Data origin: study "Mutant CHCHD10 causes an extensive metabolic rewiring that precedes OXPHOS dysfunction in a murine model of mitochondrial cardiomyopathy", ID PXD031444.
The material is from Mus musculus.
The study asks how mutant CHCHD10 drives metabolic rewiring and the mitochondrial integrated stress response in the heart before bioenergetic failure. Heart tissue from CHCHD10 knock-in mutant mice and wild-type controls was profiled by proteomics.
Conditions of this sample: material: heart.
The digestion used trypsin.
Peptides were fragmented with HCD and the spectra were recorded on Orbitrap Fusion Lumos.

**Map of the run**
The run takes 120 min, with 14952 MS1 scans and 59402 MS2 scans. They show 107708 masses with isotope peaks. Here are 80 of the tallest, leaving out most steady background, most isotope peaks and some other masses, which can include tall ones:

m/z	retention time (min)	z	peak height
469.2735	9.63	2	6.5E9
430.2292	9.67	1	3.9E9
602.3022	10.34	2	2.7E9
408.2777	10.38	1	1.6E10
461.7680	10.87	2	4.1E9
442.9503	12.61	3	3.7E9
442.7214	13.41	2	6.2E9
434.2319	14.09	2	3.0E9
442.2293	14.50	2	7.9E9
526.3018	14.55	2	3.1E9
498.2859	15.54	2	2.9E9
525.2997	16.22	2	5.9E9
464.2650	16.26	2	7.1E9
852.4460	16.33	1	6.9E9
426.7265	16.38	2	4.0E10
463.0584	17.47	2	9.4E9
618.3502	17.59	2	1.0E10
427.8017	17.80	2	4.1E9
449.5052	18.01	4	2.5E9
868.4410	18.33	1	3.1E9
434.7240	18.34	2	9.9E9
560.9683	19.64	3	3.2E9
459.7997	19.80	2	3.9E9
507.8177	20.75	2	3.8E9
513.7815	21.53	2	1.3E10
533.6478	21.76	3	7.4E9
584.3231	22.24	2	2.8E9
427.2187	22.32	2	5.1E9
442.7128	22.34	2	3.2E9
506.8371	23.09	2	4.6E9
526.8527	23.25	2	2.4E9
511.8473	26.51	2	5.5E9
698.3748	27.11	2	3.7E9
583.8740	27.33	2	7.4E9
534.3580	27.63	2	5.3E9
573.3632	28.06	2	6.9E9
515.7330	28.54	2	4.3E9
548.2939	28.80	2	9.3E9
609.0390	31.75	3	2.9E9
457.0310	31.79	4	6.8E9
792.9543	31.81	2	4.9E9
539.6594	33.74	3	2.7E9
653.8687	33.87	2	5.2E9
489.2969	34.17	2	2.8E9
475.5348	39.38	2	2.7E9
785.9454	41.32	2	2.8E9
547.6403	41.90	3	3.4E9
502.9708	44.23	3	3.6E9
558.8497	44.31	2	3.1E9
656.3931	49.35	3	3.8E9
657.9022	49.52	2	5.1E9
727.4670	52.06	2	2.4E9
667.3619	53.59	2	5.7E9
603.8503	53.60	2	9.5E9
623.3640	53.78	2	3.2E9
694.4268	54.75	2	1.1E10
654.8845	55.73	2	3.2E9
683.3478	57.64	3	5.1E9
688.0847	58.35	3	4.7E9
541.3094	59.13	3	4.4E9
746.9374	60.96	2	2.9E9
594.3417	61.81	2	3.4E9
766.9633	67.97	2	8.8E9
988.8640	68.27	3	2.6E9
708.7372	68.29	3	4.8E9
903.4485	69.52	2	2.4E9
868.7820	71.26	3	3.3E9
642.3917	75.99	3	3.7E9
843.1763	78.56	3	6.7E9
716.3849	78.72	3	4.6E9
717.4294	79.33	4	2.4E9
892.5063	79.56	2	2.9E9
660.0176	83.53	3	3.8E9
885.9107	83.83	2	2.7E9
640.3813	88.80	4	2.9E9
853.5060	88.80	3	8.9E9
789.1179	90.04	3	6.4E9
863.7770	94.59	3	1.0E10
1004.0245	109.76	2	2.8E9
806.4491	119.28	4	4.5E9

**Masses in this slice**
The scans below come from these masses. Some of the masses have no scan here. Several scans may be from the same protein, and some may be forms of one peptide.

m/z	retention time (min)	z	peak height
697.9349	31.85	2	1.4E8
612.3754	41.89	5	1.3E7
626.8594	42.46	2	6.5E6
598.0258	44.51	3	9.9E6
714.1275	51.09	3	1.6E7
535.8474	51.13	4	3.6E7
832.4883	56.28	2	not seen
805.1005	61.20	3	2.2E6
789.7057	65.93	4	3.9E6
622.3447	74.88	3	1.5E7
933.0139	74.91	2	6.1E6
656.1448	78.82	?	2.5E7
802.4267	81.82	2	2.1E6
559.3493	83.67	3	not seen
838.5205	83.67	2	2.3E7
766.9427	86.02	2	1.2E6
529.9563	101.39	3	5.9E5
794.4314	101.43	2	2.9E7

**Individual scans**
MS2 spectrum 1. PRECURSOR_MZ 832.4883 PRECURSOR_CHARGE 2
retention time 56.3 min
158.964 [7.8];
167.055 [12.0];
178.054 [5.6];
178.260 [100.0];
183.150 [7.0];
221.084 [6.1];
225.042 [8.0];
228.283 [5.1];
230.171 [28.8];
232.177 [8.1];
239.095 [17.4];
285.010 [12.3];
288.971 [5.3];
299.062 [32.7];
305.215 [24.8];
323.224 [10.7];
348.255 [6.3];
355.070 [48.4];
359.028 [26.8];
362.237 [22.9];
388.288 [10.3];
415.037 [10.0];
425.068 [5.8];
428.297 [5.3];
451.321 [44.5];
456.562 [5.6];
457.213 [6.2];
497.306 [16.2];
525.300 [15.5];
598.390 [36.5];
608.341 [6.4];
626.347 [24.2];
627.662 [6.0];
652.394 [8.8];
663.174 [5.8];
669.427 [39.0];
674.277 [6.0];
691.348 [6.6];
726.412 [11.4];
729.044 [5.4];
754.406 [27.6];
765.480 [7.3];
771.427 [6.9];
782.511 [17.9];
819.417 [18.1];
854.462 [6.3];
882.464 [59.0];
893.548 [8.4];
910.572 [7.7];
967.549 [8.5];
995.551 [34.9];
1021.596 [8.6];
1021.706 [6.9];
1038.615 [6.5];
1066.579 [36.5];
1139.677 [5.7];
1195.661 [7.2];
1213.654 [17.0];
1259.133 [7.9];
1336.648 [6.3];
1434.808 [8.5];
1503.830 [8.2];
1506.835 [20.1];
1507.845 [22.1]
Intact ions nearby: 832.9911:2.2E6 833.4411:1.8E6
Ranking: {"(tmtpro)-GYTQQLAFK(tmtpro)": "firm, 99%"}
Protein: Complement C3 (C3, P01027)
Explained peaks:
305.215  intact tag
362.237  b1
451.321  y1
497.306  a2
525.300  b2
598.390  y2
608.341  b3-H2O
626.347  b3
652.394  y3-NH3
669.427  y3
726.412  a4
754.406  b4
765.480  y4-NH3
782.511  y4
882.464  b5
893.548  y5-NH3
910.572  y5
967.549  a6
995.551  b6
1021.596  y6-NH3
1066.579  b7
1139.677  y7
1213.654  b8

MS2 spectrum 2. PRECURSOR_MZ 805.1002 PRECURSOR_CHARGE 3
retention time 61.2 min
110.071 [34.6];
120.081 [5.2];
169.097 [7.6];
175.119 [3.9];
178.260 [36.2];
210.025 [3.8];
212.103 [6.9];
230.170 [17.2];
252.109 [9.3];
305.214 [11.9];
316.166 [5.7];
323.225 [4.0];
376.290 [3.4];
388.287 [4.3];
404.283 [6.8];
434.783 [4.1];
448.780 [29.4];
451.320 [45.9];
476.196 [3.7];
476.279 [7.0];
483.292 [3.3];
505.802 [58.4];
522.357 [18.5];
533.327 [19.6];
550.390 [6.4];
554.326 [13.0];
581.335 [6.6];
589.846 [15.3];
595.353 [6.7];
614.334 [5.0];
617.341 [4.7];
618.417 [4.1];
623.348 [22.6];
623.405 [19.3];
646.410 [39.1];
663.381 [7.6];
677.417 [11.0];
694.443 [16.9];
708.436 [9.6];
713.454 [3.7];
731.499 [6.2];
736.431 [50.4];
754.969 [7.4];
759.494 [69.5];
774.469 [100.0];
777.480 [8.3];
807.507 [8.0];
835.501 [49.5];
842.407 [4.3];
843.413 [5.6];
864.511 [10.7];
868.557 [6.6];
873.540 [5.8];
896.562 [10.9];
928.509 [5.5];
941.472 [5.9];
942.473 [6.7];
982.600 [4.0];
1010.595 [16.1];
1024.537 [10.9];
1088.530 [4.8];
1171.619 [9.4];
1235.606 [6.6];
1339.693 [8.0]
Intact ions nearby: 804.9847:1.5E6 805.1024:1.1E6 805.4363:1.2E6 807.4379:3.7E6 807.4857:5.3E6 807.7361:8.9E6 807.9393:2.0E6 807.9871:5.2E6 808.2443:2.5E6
Ranking: {"(tmtpro)-VELLHNPAFC(cam)SM(ox)ATAK(tmtpro)": "firm, 99%"}
Protein: Complement C3 (C3, P01027)
Explained peaks:
110.071  immonium H
120.081  immonium F
169.097  int. PA
212.103  int. NP
252.109  int. HN
305.214  intact tag
316.166  int. PAF
376.290  a1
404.283  b1
448.780  b5²⁺
451.320  y1
476.196  int. PAFC(cam)
505.802  b6²⁺
522.357  y2
533.327  b2
554.326  b7²⁺
581.335  b8-NH3²⁺
589.846  b8²⁺
618.417  a3
623.405  y3
646.410  b3
663.381  b9²⁺
677.417  y4-NH3
694.443  y4
731.499  a4
759.494  b4
777.480  y5-CH4SO
864.511  y6-CH4SO
928.509  y6
982.600  a6
1010.595  b6
1024.537  y7-CH4SO
1235.606  y8
1339.693  y10-CH4SO
Probable second peptide in the scan: (tmtpro)-GNFLVPPEK(tmtpro) (2+), giving b2 476.279, b3 623.348, b4 736.431, y4 774.469, b5 835.501, y5 873.540

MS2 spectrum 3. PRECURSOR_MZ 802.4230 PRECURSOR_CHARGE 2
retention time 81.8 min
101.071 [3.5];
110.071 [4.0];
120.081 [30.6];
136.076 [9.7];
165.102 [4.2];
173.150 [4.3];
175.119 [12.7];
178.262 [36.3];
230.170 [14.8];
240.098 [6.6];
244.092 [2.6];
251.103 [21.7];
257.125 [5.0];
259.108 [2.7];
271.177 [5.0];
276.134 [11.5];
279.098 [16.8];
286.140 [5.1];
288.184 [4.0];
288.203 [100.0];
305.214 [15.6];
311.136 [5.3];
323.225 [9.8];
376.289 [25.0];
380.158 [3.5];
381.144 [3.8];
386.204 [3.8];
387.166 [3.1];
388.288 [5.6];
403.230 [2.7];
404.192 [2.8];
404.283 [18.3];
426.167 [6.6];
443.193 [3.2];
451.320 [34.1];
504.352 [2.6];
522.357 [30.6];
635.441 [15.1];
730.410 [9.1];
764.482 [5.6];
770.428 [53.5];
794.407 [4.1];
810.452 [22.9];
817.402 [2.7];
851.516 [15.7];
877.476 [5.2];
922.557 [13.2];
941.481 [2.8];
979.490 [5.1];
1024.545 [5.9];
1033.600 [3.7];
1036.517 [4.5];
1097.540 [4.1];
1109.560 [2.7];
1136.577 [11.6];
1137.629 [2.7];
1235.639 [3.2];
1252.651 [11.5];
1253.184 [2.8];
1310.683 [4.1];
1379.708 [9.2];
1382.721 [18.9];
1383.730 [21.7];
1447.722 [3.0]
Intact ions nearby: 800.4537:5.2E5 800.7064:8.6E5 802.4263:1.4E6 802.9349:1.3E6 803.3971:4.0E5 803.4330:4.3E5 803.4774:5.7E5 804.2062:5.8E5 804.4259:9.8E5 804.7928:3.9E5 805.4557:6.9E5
Ranking: {"(tmtpro)-VM(ox)QDFFIDLR": "good, 90%"}
Protein: Complement C3 (C3, P01027)
Explained peaks:
101.071  immonium Q
120.081  immonium F
175.119  y1
271.177  y2-NH3
288.203  y2
305.214  intact tag
376.289  a1
386.204  y3-NH3
403.230  y3
404.283  b1
730.410  b4-CH4SO
770.428  prec-CH4SO²⁺
794.407  b4
810.452  y6
877.476  b5-CH4SO
941.481  b5
1024.545  b6-CH4SO
1036.517  y8-NH3
1136.577  y9-CH4SO
1137.629  b7-CH4SO
1252.651  b8-CH4SO

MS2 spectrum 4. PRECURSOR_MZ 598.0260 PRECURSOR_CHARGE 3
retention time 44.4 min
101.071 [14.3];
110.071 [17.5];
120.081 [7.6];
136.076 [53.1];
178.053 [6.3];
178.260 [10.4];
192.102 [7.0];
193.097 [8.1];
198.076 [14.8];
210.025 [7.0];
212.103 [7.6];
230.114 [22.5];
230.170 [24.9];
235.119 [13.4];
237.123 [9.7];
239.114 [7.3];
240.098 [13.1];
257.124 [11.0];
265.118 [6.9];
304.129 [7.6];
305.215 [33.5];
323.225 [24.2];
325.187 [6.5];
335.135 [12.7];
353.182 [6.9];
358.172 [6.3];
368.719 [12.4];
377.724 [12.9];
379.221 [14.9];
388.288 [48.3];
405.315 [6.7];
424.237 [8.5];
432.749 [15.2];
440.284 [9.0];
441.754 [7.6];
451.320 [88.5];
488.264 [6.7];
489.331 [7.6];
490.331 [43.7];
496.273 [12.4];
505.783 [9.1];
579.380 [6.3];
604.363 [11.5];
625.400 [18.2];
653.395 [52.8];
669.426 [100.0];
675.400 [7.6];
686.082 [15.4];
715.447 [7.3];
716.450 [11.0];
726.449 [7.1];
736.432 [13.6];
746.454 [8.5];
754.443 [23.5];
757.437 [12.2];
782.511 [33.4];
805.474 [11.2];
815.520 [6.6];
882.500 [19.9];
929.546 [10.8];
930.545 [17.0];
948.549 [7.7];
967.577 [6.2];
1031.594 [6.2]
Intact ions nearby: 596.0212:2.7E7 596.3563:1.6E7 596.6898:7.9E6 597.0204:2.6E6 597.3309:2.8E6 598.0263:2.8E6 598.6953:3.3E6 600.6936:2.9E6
Relative to scan 1, this peptide measures about 128.09 Da heavier. Recurring here: scan 1's y1, y3 and y4. Shifted by that mass: scan 1's b1 to 490.331 (b2 here), b2 to 653.395 (b3 here), b3 to 754.443 (b4 here), b4 to 882.500 (b5 here).
Ranking: {"K(tmtpro)GYTQQLAFK(tmtpro)": "good, 90%"}
Protein: Complement C3 (C3, P01027)
Explained peaks:
101.071  immonium Q
120.081  immonium F
136.076  immonium Y
212.103  int. TQ-H2O
230.114  int. TQ
237.123  int. YT-CO
257.124  int. QQ
265.118  int. YT
305.215  intact tag
358.172  int. TQQ
368.719  b4-H2O²⁺
377.724  b4²⁺
405.315  a1
432.749  b5-H2O²⁺
441.754  b5²⁺
451.320  y1
490.331  b2
505.783  b6²⁺
625.400  a3
653.395  b3
669.426  y3
726.449  a4
736.432  b4-H2O
754.443  b4
782.511  y4
882.500  b5

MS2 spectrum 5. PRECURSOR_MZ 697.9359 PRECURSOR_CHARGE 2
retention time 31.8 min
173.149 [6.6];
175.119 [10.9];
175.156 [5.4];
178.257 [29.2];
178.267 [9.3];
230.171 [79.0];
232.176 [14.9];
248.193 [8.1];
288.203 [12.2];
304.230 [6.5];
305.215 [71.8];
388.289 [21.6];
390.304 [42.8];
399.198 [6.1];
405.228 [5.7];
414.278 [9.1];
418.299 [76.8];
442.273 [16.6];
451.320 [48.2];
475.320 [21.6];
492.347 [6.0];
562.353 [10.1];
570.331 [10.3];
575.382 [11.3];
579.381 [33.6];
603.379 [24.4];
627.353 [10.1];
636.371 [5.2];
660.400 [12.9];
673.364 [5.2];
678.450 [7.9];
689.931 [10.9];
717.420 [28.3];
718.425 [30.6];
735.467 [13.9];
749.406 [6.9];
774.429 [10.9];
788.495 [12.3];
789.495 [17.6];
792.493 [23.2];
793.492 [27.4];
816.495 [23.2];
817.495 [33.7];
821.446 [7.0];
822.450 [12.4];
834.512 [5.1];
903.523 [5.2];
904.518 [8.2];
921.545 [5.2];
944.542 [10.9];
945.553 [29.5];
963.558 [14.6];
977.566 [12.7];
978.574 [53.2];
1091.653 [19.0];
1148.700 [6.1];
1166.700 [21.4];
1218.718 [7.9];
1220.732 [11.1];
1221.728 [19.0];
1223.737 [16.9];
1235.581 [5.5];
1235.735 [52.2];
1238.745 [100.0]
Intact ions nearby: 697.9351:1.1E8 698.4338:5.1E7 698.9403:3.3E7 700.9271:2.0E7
Ranking: {"(tmtpro)-LGQGGVQK(tmtpro)": "firm, 99%"}
Protein: Complement C3 (C3, P01027)
Explained peaks:
305.215  intact tag
390.304  a1
418.299  b1
451.320  y1
475.320  b2
562.353  y2-NH3
575.382  a3
579.381  y2
603.379  b3
660.400  b4
678.450  y3
717.420  b5
735.467  y4
788.495  a6
792.493  y5
816.495  b6
903.523  y6-NH3
944.542  b7
977.566  y7

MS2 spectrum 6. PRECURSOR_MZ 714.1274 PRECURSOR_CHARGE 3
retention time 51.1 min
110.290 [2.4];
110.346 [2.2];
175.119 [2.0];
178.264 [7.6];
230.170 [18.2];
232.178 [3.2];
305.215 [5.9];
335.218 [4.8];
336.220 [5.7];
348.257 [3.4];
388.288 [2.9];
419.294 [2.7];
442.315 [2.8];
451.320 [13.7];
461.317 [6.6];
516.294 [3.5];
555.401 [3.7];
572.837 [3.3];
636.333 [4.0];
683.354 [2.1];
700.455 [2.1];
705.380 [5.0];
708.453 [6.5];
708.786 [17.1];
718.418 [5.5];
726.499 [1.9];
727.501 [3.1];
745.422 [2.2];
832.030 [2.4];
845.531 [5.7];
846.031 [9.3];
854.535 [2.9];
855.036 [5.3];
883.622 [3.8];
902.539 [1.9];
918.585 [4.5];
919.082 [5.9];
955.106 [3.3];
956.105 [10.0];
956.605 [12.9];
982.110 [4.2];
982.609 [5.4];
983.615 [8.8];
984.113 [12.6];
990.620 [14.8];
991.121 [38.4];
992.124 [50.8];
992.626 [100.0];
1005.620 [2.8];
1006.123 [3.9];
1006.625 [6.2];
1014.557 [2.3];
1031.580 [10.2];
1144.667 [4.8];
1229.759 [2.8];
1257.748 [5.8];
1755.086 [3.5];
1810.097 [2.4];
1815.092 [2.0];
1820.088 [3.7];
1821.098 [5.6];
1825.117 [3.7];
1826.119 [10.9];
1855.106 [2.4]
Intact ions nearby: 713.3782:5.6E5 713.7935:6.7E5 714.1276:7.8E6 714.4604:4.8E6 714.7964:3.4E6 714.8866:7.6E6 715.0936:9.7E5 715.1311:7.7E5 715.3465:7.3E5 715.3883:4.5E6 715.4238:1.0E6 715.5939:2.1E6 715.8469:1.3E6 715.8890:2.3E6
Ranking: {"(tmtpro)-RQEALELIK(tmtpro)K(tmtpro)": "firm, 99%"}
Protein: Complement C3 (C3, P01027)
Explained peaks:
305.215  intact tag
442.315  y2²⁺
451.320  y1
461.317  b1
516.294  b6²⁺
555.401  y4²⁺
572.837  b7²⁺
708.453  prec-NH3³⁺
718.418  b3
845.531  b9²⁺
846.031  b9²⁺ iso1
883.622  y2
902.539  b5
1014.557  b6-NH3
1031.580  b6
1144.667  b7
1229.759  a8
1257.748  b8

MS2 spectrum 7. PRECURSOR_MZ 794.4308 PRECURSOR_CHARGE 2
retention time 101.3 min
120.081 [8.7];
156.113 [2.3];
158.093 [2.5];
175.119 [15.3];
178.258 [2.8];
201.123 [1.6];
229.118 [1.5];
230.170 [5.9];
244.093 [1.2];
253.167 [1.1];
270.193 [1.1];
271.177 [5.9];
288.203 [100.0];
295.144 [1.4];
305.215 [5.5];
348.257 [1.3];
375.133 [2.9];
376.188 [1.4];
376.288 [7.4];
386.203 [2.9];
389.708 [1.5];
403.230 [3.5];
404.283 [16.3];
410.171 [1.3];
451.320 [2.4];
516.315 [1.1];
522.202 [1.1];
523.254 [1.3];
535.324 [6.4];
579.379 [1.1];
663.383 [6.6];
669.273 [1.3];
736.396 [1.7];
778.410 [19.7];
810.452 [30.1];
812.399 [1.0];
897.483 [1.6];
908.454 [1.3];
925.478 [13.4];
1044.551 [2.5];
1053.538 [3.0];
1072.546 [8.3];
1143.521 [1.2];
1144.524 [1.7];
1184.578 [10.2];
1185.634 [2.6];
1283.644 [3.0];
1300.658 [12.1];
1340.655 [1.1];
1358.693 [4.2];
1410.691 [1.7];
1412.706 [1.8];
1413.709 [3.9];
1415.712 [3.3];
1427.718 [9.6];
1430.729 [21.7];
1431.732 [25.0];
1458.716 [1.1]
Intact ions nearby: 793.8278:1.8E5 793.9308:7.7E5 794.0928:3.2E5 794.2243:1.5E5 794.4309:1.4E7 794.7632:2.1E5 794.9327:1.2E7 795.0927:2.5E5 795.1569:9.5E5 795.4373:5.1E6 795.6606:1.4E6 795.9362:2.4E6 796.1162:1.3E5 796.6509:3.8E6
Relative to scan 3, this peptide measures about 15.98 Da lighter. Recurring here: that scan's b1, y1, y2, y3 and y6. Shifted by that mass: that scan's b4 to 778.410, b5 to 925.478.
Ranking: {"(tmtpro)-VMQDFFIDLR": "firm, 99%"}
Protein: Complement C3 (C3, P01027)
Explained peaks:
120.081  immonium F
158.093  y1-NH3
175.119  y1
201.123  int. ID-CO
229.118  int. ID
244.093  int. QD
270.193  y2-H2O
271.177  y2-NH3
288.203  y2
295.144  int. FF
305.215  intact tag
375.133  int. MQD
376.188  int. FID
376.288  a1
386.203  y3-NH3
403.230  y3
404.283  b1
410.171  int. DFF
516.315  y4
522.202  int. MQDF
523.254  int. DFFI
535.324  b2
663.383  b3
778.410  b4
810.452  y6
897.483  a5
908.454  b5-NH3
925.478  b5
1044.551  a6
1053.538  y8
1072.546  b6
1184.578  y9
1185.634  b7
1300.658  b8

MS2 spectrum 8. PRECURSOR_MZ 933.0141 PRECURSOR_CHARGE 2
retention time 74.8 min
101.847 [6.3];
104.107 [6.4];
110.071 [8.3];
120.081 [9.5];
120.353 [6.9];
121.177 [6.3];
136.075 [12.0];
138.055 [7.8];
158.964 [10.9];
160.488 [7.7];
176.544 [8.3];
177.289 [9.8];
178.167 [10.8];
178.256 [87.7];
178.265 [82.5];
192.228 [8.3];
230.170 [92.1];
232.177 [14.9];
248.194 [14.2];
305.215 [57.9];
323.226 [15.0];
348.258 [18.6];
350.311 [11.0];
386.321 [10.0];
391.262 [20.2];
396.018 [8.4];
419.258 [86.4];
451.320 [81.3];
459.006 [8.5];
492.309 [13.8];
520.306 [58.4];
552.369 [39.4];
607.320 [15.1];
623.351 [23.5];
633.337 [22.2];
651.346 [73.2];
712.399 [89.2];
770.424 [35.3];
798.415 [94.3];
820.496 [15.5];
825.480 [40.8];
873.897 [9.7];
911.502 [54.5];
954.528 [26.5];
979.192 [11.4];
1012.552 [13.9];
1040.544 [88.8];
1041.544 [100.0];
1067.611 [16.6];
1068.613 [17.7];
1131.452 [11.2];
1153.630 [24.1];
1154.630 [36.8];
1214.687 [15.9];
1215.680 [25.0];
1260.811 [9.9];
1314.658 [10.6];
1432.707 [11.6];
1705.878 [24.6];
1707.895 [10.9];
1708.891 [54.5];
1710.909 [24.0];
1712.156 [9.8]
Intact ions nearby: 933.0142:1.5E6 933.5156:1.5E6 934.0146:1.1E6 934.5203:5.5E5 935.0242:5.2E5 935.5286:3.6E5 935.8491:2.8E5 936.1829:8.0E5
Ranking: {"(tmtpro)-NTMFLEIC(cam)TK(tmtpro)": "firm, 99%"}
Protein: Complement C3 (C3, P01027)
Explained peaks:
120.081  immonium F
305.215  intact tag
391.262  a1
419.258  b1
451.320  y1
492.309  a2
520.306  b2
552.369  y2
623.351  a3
633.337  b3-H2O
651.346  b3
712.399  y3
770.424  a4
798.415  b4
825.480  y4
911.502  b5
954.528  y5
1012.552  a6
1040.544  b6
1041.544  b6 iso1
1067.611  y6
1068.613  y6 iso1
1153.630  b7
1214.687  y7

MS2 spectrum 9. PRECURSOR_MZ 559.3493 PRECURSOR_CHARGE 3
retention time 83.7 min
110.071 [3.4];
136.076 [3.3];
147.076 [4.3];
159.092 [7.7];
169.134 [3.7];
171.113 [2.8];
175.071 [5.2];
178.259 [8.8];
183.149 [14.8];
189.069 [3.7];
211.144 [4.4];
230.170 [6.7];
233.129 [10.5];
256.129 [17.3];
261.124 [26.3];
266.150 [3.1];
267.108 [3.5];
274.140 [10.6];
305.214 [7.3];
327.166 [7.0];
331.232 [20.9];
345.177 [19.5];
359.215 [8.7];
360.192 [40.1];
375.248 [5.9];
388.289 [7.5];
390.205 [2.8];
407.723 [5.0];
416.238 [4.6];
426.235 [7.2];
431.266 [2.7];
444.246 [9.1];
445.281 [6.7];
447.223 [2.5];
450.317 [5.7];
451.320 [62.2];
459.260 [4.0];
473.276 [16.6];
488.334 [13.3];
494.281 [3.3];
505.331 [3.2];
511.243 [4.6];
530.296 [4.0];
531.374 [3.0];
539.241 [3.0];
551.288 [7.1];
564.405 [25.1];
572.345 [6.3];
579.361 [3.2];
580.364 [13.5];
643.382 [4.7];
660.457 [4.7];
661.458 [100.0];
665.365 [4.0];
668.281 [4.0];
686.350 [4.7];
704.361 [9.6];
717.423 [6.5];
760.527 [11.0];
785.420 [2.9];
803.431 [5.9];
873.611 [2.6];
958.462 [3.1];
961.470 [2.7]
Ranking: {"SSVAVPYVIVPLK(tmtpro)": "firm, 99%"}
Protein: Complement C3 (C3, P01027)
Explained peaks:
136.076  immonium Y
147.076  a2
171.113  int. VA
175.071  b2
183.149  int. PL-CO
211.144  int. PL
233.129  int. PY-CO
256.129  b3-H2O
261.124  int. PY
274.140  b3
305.214  intact tag
327.166  b4-H2O
331.232  y3²⁺
345.177  b4
360.192  int. VPY
426.235  b5-H2O
444.246  b5
451.320  y1
459.260  int. VPYV
473.276  int. PYVI
564.405  y2
572.345  int. PYVIV
661.458  y3
686.350  b7-H2O
704.361  b7
760.527  y4
785.420  b8-H2O
803.431  b8
873.611  y5

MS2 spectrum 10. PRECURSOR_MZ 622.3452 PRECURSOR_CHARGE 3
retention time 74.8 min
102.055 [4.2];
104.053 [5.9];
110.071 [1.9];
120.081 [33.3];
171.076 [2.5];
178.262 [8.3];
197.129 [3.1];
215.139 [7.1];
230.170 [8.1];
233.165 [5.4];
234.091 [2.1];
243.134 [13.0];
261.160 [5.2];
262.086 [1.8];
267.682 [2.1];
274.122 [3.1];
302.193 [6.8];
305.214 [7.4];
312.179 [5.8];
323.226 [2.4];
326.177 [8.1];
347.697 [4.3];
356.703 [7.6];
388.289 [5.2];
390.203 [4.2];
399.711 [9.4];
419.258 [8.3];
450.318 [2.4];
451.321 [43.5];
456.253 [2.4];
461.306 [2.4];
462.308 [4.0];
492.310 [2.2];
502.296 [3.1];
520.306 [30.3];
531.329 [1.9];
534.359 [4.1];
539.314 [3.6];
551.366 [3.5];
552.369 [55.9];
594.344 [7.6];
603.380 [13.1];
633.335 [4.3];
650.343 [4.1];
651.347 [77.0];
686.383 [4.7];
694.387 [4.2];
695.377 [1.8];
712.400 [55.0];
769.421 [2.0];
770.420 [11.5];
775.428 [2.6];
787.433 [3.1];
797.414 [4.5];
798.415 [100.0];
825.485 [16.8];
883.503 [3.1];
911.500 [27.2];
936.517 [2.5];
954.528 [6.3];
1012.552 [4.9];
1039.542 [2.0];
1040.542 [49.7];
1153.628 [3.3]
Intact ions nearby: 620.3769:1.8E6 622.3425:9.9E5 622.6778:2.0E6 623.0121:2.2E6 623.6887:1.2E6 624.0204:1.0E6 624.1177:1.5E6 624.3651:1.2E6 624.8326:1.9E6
The same neutral mass as scan 8, at another charge and at about the same time. The peaks in common include that scan's b5, b6, b7, y1, y2, y3, y4 and y5.
Ranking: {"(tmtpro)-NTMFLEIC(cam)TK(tmtpro)": "firm, 99%"}
Protein: Complement C3 (C3, P01027)
Explained peaks:
102.055  immonium E
104.053  immonium M
120.081  immonium F
215.139  int. LE-CO
233.165  int. FL-CO
234.091  int. C(cam)T-CO
243.134  int. LE
261.160  int. FL
262.086  int. C(cam)T
267.682  y2-H2O²⁺
274.122  int. IC(cam)
305.214  intact tag
347.697  y3-H2O²⁺
356.703  y3²⁺
390.203  int. FLE
419.258  b1
451.321  y1
492.310  a2
502.296  b2-H2O
520.306  b2
534.359  y2-H2O
552.369  y2
633.335  b3-H2O
651.347  b3
694.387  y3-H2O
695.377  y3-NH3
712.400  y3
770.420  a4
798.415  b4
825.485  y4
883.503  a5
911.500  b5
936.517  y5-H2O
954.528  y5
1012.552  a6
1040.542  b6
1153.628  b7

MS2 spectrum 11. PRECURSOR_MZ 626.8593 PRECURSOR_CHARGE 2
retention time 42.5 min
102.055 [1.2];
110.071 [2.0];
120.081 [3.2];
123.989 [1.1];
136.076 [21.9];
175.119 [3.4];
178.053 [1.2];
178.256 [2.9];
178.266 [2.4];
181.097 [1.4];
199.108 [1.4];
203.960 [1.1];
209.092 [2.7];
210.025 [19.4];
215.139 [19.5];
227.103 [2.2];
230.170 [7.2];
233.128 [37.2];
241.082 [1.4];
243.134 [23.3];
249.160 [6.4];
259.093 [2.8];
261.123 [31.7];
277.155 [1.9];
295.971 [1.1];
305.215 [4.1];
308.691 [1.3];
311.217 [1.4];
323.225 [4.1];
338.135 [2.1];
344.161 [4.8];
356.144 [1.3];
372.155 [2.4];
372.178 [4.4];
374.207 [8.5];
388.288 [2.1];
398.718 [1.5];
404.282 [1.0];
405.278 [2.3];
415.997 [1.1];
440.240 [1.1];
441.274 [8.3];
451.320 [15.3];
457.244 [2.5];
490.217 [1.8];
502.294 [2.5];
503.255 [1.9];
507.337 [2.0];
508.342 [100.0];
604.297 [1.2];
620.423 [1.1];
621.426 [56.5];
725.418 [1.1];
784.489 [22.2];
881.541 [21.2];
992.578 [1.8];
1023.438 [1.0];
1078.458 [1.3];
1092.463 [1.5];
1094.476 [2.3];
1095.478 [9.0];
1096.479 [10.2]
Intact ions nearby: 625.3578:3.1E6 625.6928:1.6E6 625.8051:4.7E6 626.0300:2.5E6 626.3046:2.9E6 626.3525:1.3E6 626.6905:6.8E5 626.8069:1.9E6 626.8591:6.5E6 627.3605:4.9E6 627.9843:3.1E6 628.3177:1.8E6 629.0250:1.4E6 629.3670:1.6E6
Ranking: {"LEEPYLGK(tmtpro)": "firm, 99%"}
Protein: Complement C3 (C3, P01027)
Explained peaks:
102.055  immonium E
136.076  immonium Y
199.108  int. EP-CO
209.092  int. EP-H2O
215.139  a2
227.103  int. EP
233.128  int. PY-CO
241.082  int. EE-H2O
243.134  b2
249.160  int. YL-CO
259.093  int. EE
261.123  int. PY
277.155  int. YL
305.215  intact tag
338.135  int. EEP-H2O
356.144  int. EEP
372.178  b3
374.207  int. PYL
441.274  y5²⁺
451.320  y1
508.342  y2
621.426  y3
784.489  y4
881.541  y5
992.578  y6-H2O

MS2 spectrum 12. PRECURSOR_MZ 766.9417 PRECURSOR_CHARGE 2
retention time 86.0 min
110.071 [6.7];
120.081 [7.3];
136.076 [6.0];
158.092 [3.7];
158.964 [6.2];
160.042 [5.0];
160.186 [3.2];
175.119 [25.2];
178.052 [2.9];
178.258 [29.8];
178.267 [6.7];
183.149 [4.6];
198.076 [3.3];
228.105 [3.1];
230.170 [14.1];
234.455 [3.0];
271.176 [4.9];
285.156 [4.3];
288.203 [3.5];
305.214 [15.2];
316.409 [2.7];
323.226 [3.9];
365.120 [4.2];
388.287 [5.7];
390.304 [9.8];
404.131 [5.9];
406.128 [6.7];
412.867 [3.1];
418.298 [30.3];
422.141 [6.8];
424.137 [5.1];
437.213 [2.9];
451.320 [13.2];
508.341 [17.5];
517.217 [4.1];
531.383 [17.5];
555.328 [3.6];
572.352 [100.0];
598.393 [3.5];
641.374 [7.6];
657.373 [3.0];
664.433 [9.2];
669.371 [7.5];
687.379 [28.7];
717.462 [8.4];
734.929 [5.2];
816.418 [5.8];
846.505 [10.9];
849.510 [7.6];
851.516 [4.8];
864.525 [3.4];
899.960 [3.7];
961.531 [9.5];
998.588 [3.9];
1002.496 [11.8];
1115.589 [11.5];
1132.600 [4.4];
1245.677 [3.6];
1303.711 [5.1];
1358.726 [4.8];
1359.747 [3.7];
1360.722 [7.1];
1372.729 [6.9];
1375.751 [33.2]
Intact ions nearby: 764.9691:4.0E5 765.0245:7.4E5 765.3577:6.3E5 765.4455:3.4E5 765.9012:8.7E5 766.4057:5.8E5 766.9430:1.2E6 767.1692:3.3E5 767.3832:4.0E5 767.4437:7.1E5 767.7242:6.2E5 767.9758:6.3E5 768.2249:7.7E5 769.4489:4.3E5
Ranking: {"(tmtpro)-LLWEN(deam)GNLLR": "firm, 99%"}
Protein: Complement C3 (C3, P01027)
Explained peaks:
158.092  y1-NH3
175.119  y1
271.176  y2-NH3
285.156  int. GNL
288.203  y2
305.214  intact tag
390.304  a1
418.298  b1
531.383  b2
555.328  y5-NH3
572.352  y5
687.379  y6
717.462  b3
816.418  y7
846.505  b4
961.531  b5
1002.496  y8
1115.589  y9
1132.600  b7
1245.677  b8

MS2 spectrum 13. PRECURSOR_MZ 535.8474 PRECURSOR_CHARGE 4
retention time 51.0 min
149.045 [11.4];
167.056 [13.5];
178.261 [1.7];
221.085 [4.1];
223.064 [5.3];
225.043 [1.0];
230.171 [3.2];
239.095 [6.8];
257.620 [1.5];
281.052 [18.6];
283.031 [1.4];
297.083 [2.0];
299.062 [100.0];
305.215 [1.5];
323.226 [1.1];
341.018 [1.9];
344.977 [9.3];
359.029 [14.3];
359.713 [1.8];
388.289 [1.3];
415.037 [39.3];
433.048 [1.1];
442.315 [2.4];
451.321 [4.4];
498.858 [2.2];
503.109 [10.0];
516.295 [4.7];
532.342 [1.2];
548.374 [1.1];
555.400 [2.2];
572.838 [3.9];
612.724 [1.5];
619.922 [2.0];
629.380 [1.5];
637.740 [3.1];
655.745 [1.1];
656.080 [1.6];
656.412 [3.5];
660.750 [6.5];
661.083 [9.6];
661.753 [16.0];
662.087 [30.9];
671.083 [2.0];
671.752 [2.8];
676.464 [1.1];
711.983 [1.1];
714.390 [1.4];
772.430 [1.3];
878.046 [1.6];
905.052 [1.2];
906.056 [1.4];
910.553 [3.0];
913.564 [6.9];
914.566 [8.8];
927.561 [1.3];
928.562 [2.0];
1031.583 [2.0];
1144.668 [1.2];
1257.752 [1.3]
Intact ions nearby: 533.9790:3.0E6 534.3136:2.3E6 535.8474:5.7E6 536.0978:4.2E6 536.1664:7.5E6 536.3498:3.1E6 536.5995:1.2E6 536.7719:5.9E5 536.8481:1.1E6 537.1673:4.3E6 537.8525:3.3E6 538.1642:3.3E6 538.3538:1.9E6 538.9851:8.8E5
Same neutral mass as scan 6, in a different charge state and at about the same time. Shared peaks include that scan's b6, b6²⁺, b7, b7²⁺, b8, y1, y2²⁺ and y4²⁺.
Ranking: {"(tmtpro)-RQEALELIK(tmtpro)K(tmtpro)": "good, 90%"}
Protein: Complement C3 (C3, P01027)
Explained peaks:
305.215  intact tag
359.713  b3²⁺
442.315  y2²⁺
451.321  y1
498.858  y3²⁺
516.295  b6²⁺
555.400  y4²⁺
572.838  b7²⁺
619.922  y5²⁺
629.380  b8²⁺
676.464  y6²⁺
711.983  y7²⁺
772.430  b4-NH3
1031.583  b6
1144.668  b7
1257.752  b8

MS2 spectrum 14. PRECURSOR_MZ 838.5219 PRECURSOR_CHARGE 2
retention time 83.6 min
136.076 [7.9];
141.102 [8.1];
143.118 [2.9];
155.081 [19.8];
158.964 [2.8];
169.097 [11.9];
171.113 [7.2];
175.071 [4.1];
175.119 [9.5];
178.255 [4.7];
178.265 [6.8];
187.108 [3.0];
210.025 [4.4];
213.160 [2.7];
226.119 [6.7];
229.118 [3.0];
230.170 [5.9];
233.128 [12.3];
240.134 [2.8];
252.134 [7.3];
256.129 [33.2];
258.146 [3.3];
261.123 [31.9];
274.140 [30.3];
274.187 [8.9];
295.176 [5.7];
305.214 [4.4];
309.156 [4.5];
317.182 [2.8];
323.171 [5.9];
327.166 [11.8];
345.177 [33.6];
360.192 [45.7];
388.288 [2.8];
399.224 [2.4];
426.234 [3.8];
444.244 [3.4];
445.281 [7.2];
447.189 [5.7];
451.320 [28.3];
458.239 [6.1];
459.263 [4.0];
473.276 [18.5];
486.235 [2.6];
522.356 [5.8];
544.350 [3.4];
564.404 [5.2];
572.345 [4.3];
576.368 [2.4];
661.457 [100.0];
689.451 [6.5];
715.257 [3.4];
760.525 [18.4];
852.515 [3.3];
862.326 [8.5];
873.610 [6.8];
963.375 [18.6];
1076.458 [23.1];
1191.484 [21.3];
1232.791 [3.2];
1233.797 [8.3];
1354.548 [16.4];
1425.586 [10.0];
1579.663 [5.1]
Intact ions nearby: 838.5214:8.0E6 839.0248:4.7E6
The same neutral mass as scan 9, at another charge and at about the same time. Shared peaks include scan 9's b3, b4, b5, y1, y2, y3, y4 and y5.
Ranking: {"SSVAVPYVIVPLK(tmtpro)": "firm, 99%"}
Protein: Complement C3 (C3, P01027)
Explained peaks:
136.076  immonium Y
143.118  int. VA-CO
169.097  int. SV-H2O
171.113  int. VA
175.071  b2
187.108  int. SV
213.160  int. VI
233.128  int. PY-CO
240.134  int. SVA-H2O
256.129  b3-H2O
258.146  int. SVA
261.123  int. PY
274.140  b3
305.214  intact tag
317.182  a4
327.166  b4-H2O
345.177  b4
360.192  int. VPY
426.234  b5-H2O
444.244  b5
451.320  y1
459.263  int. VPYV
473.276  int. PYVI
564.404  y2
572.345  int. PYVIV
661.457  y3
760.525  y4
873.610  y5
1232.791  y8

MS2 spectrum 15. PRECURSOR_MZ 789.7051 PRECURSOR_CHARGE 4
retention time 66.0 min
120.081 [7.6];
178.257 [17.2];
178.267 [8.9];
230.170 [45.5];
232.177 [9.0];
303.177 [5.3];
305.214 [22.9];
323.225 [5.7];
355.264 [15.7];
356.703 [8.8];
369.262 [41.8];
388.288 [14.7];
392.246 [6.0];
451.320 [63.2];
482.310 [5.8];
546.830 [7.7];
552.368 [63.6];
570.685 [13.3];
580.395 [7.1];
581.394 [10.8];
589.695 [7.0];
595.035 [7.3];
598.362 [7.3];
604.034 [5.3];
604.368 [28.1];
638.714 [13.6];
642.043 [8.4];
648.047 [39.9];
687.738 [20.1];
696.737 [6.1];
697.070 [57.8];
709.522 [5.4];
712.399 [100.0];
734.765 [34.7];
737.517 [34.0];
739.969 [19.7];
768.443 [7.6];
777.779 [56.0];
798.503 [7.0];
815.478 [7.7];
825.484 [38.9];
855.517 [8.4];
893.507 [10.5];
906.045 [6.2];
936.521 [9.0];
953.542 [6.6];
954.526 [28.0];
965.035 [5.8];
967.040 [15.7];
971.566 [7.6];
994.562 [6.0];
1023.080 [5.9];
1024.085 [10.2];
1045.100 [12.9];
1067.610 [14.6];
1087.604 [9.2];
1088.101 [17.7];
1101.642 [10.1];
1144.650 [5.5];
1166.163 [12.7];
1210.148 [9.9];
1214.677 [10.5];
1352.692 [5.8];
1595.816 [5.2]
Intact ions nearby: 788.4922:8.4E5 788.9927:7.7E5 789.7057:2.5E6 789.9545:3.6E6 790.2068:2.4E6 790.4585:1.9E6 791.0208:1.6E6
Relative to scan 10, the neutral mass is about 1290.78 Da heavier. The peaks in common include that scan's y1, y2, y3, y3²⁺, y4 and y5.
Ranking: {"(tmtpro)-K(tmtpro)PEEAK(tmtpro)NTMFLEIC(cam)TK(tmtpro)": "firm, 99%"}
Protein: Complement C3 (C3, P01027)
Explained peaks:
120.081  immonium F
305.214  intact tag
356.703  y3²⁺
369.262  b1²⁺
451.320  y1
482.310  b3²⁺
546.830  b4²⁺
552.368  y2
570.685  b7³⁺
604.368  b8³⁺
648.047  b9³⁺
697.070  b10³⁺
709.522  a1
712.399  y3
734.765  b11³⁺
737.517  b1
777.779  b12³⁺
798.503  b6²⁺
815.478  b13³⁺
825.484  y4
855.517  b7²⁺
906.045  b8²⁺
936.521  y5-H2O
954.526  y5
971.566  b9²⁺
1045.100  b10²⁺
1067.610  y6
1088.101  y13-H2O²⁺
1101.642  b11²⁺
1166.163  b12²⁺
1210.148  y15²⁺
1214.677  y7

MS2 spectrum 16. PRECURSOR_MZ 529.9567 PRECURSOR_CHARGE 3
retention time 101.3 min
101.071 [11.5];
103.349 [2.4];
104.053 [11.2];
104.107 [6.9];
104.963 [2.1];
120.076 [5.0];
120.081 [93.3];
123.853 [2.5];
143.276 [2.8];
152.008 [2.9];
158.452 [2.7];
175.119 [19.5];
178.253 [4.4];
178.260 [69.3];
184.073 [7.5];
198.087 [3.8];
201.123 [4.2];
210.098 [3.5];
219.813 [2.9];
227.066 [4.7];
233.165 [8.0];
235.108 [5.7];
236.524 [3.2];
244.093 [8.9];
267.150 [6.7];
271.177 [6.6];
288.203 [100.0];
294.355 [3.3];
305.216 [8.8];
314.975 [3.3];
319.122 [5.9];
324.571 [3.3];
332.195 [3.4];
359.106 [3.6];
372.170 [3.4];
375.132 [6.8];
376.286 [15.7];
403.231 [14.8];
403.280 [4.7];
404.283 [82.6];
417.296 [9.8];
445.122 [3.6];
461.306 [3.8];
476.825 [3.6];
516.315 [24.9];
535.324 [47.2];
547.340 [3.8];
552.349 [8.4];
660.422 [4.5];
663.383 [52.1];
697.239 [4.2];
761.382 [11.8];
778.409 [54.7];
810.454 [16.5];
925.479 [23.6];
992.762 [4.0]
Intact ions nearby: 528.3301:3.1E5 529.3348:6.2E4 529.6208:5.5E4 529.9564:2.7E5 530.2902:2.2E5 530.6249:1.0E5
Same neutral mass as scan 7, at another charge and at about the same time. The peaks in common include that scan's b3, b4, b5, y1, y2, y3, y4 and y6.
Ranking: {"(tmtpro)-VMQDFFIDLR": "firm, 99%"}
Protein: Complement C3 (C3, P01027)
Explained peaks:
101.071  immonium Q
104.053  immonium M
120.081  immonium F
175.119  y1
244.093  int. QD
271.177  y2-NH3
288.203  y2
305.216  intact tag
332.195  y5²⁺
375.132  int. MQD
376.286  a1
403.231  y3
404.283  b1
516.315  y4
535.324  b2
663.383  b3
761.382  b4-NH3
778.409  b4
810.454  y6
925.479  b5

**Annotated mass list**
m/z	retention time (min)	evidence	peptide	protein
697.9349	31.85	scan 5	(tmtpro)-LGQGGVQK(tmtpro)	C3
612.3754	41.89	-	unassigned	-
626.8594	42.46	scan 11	LEEPYLGK(tmtpro)	C3
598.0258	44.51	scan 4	K(tmtpro)GYTQQLAFK(tmtpro)	C3
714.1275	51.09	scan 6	(tmtpro)-RQEALELIK(tmtpro)K(tmtpro)	C3
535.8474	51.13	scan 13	(tmtpro)-RQEALELIK(tmtpro)K(tmtpro)	C3
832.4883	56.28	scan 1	(tmtpro)-GYTQQLAFK(tmtpro)	C3
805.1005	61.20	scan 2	(tmtpro)-VELLHNPAFC(cam)SM(ox)ATAK(tmtpro)	C3
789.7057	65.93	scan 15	(tmtpro)-K(tmtpro)PEEAK(tmtpro)NTMFLEIC(cam)TK(tmtpro)	C3
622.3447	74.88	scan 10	(tmtpro)-NTMFLEIC(cam)TK(tmtpro)	C3
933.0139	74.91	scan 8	(tmtpro)-NTMFLEIC(cam)TK(tmtpro)	C3
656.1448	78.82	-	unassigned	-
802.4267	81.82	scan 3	(tmtpro)-VM(ox)QDFFIDLR	C3
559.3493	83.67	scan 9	SSVAVPYVIVPLK(tmtpro)	C3
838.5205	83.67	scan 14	SSVAVPYVIVPLK(tmtpro)	C3
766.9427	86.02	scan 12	(tmtpro)-LLWEN(deam)GNLLR	C3
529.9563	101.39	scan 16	(tmtpro)-VMQDFFIDLR	C3
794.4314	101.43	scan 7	(tmtpro)-VMQDFFIDLR	C3

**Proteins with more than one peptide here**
- Scans 1, 2, 3, 4, 5, 6, 7, 8, 9, 10, 11, 12, 13, 14, 15 and 16: 11 peptides of Complement C3 (C3, P01027). These scans cover residues 825-834, 864-879, 892-904, 952-959, 1042-1060, 1202-1209, 1311-1320 and 1376-1391 of its 1663 residues.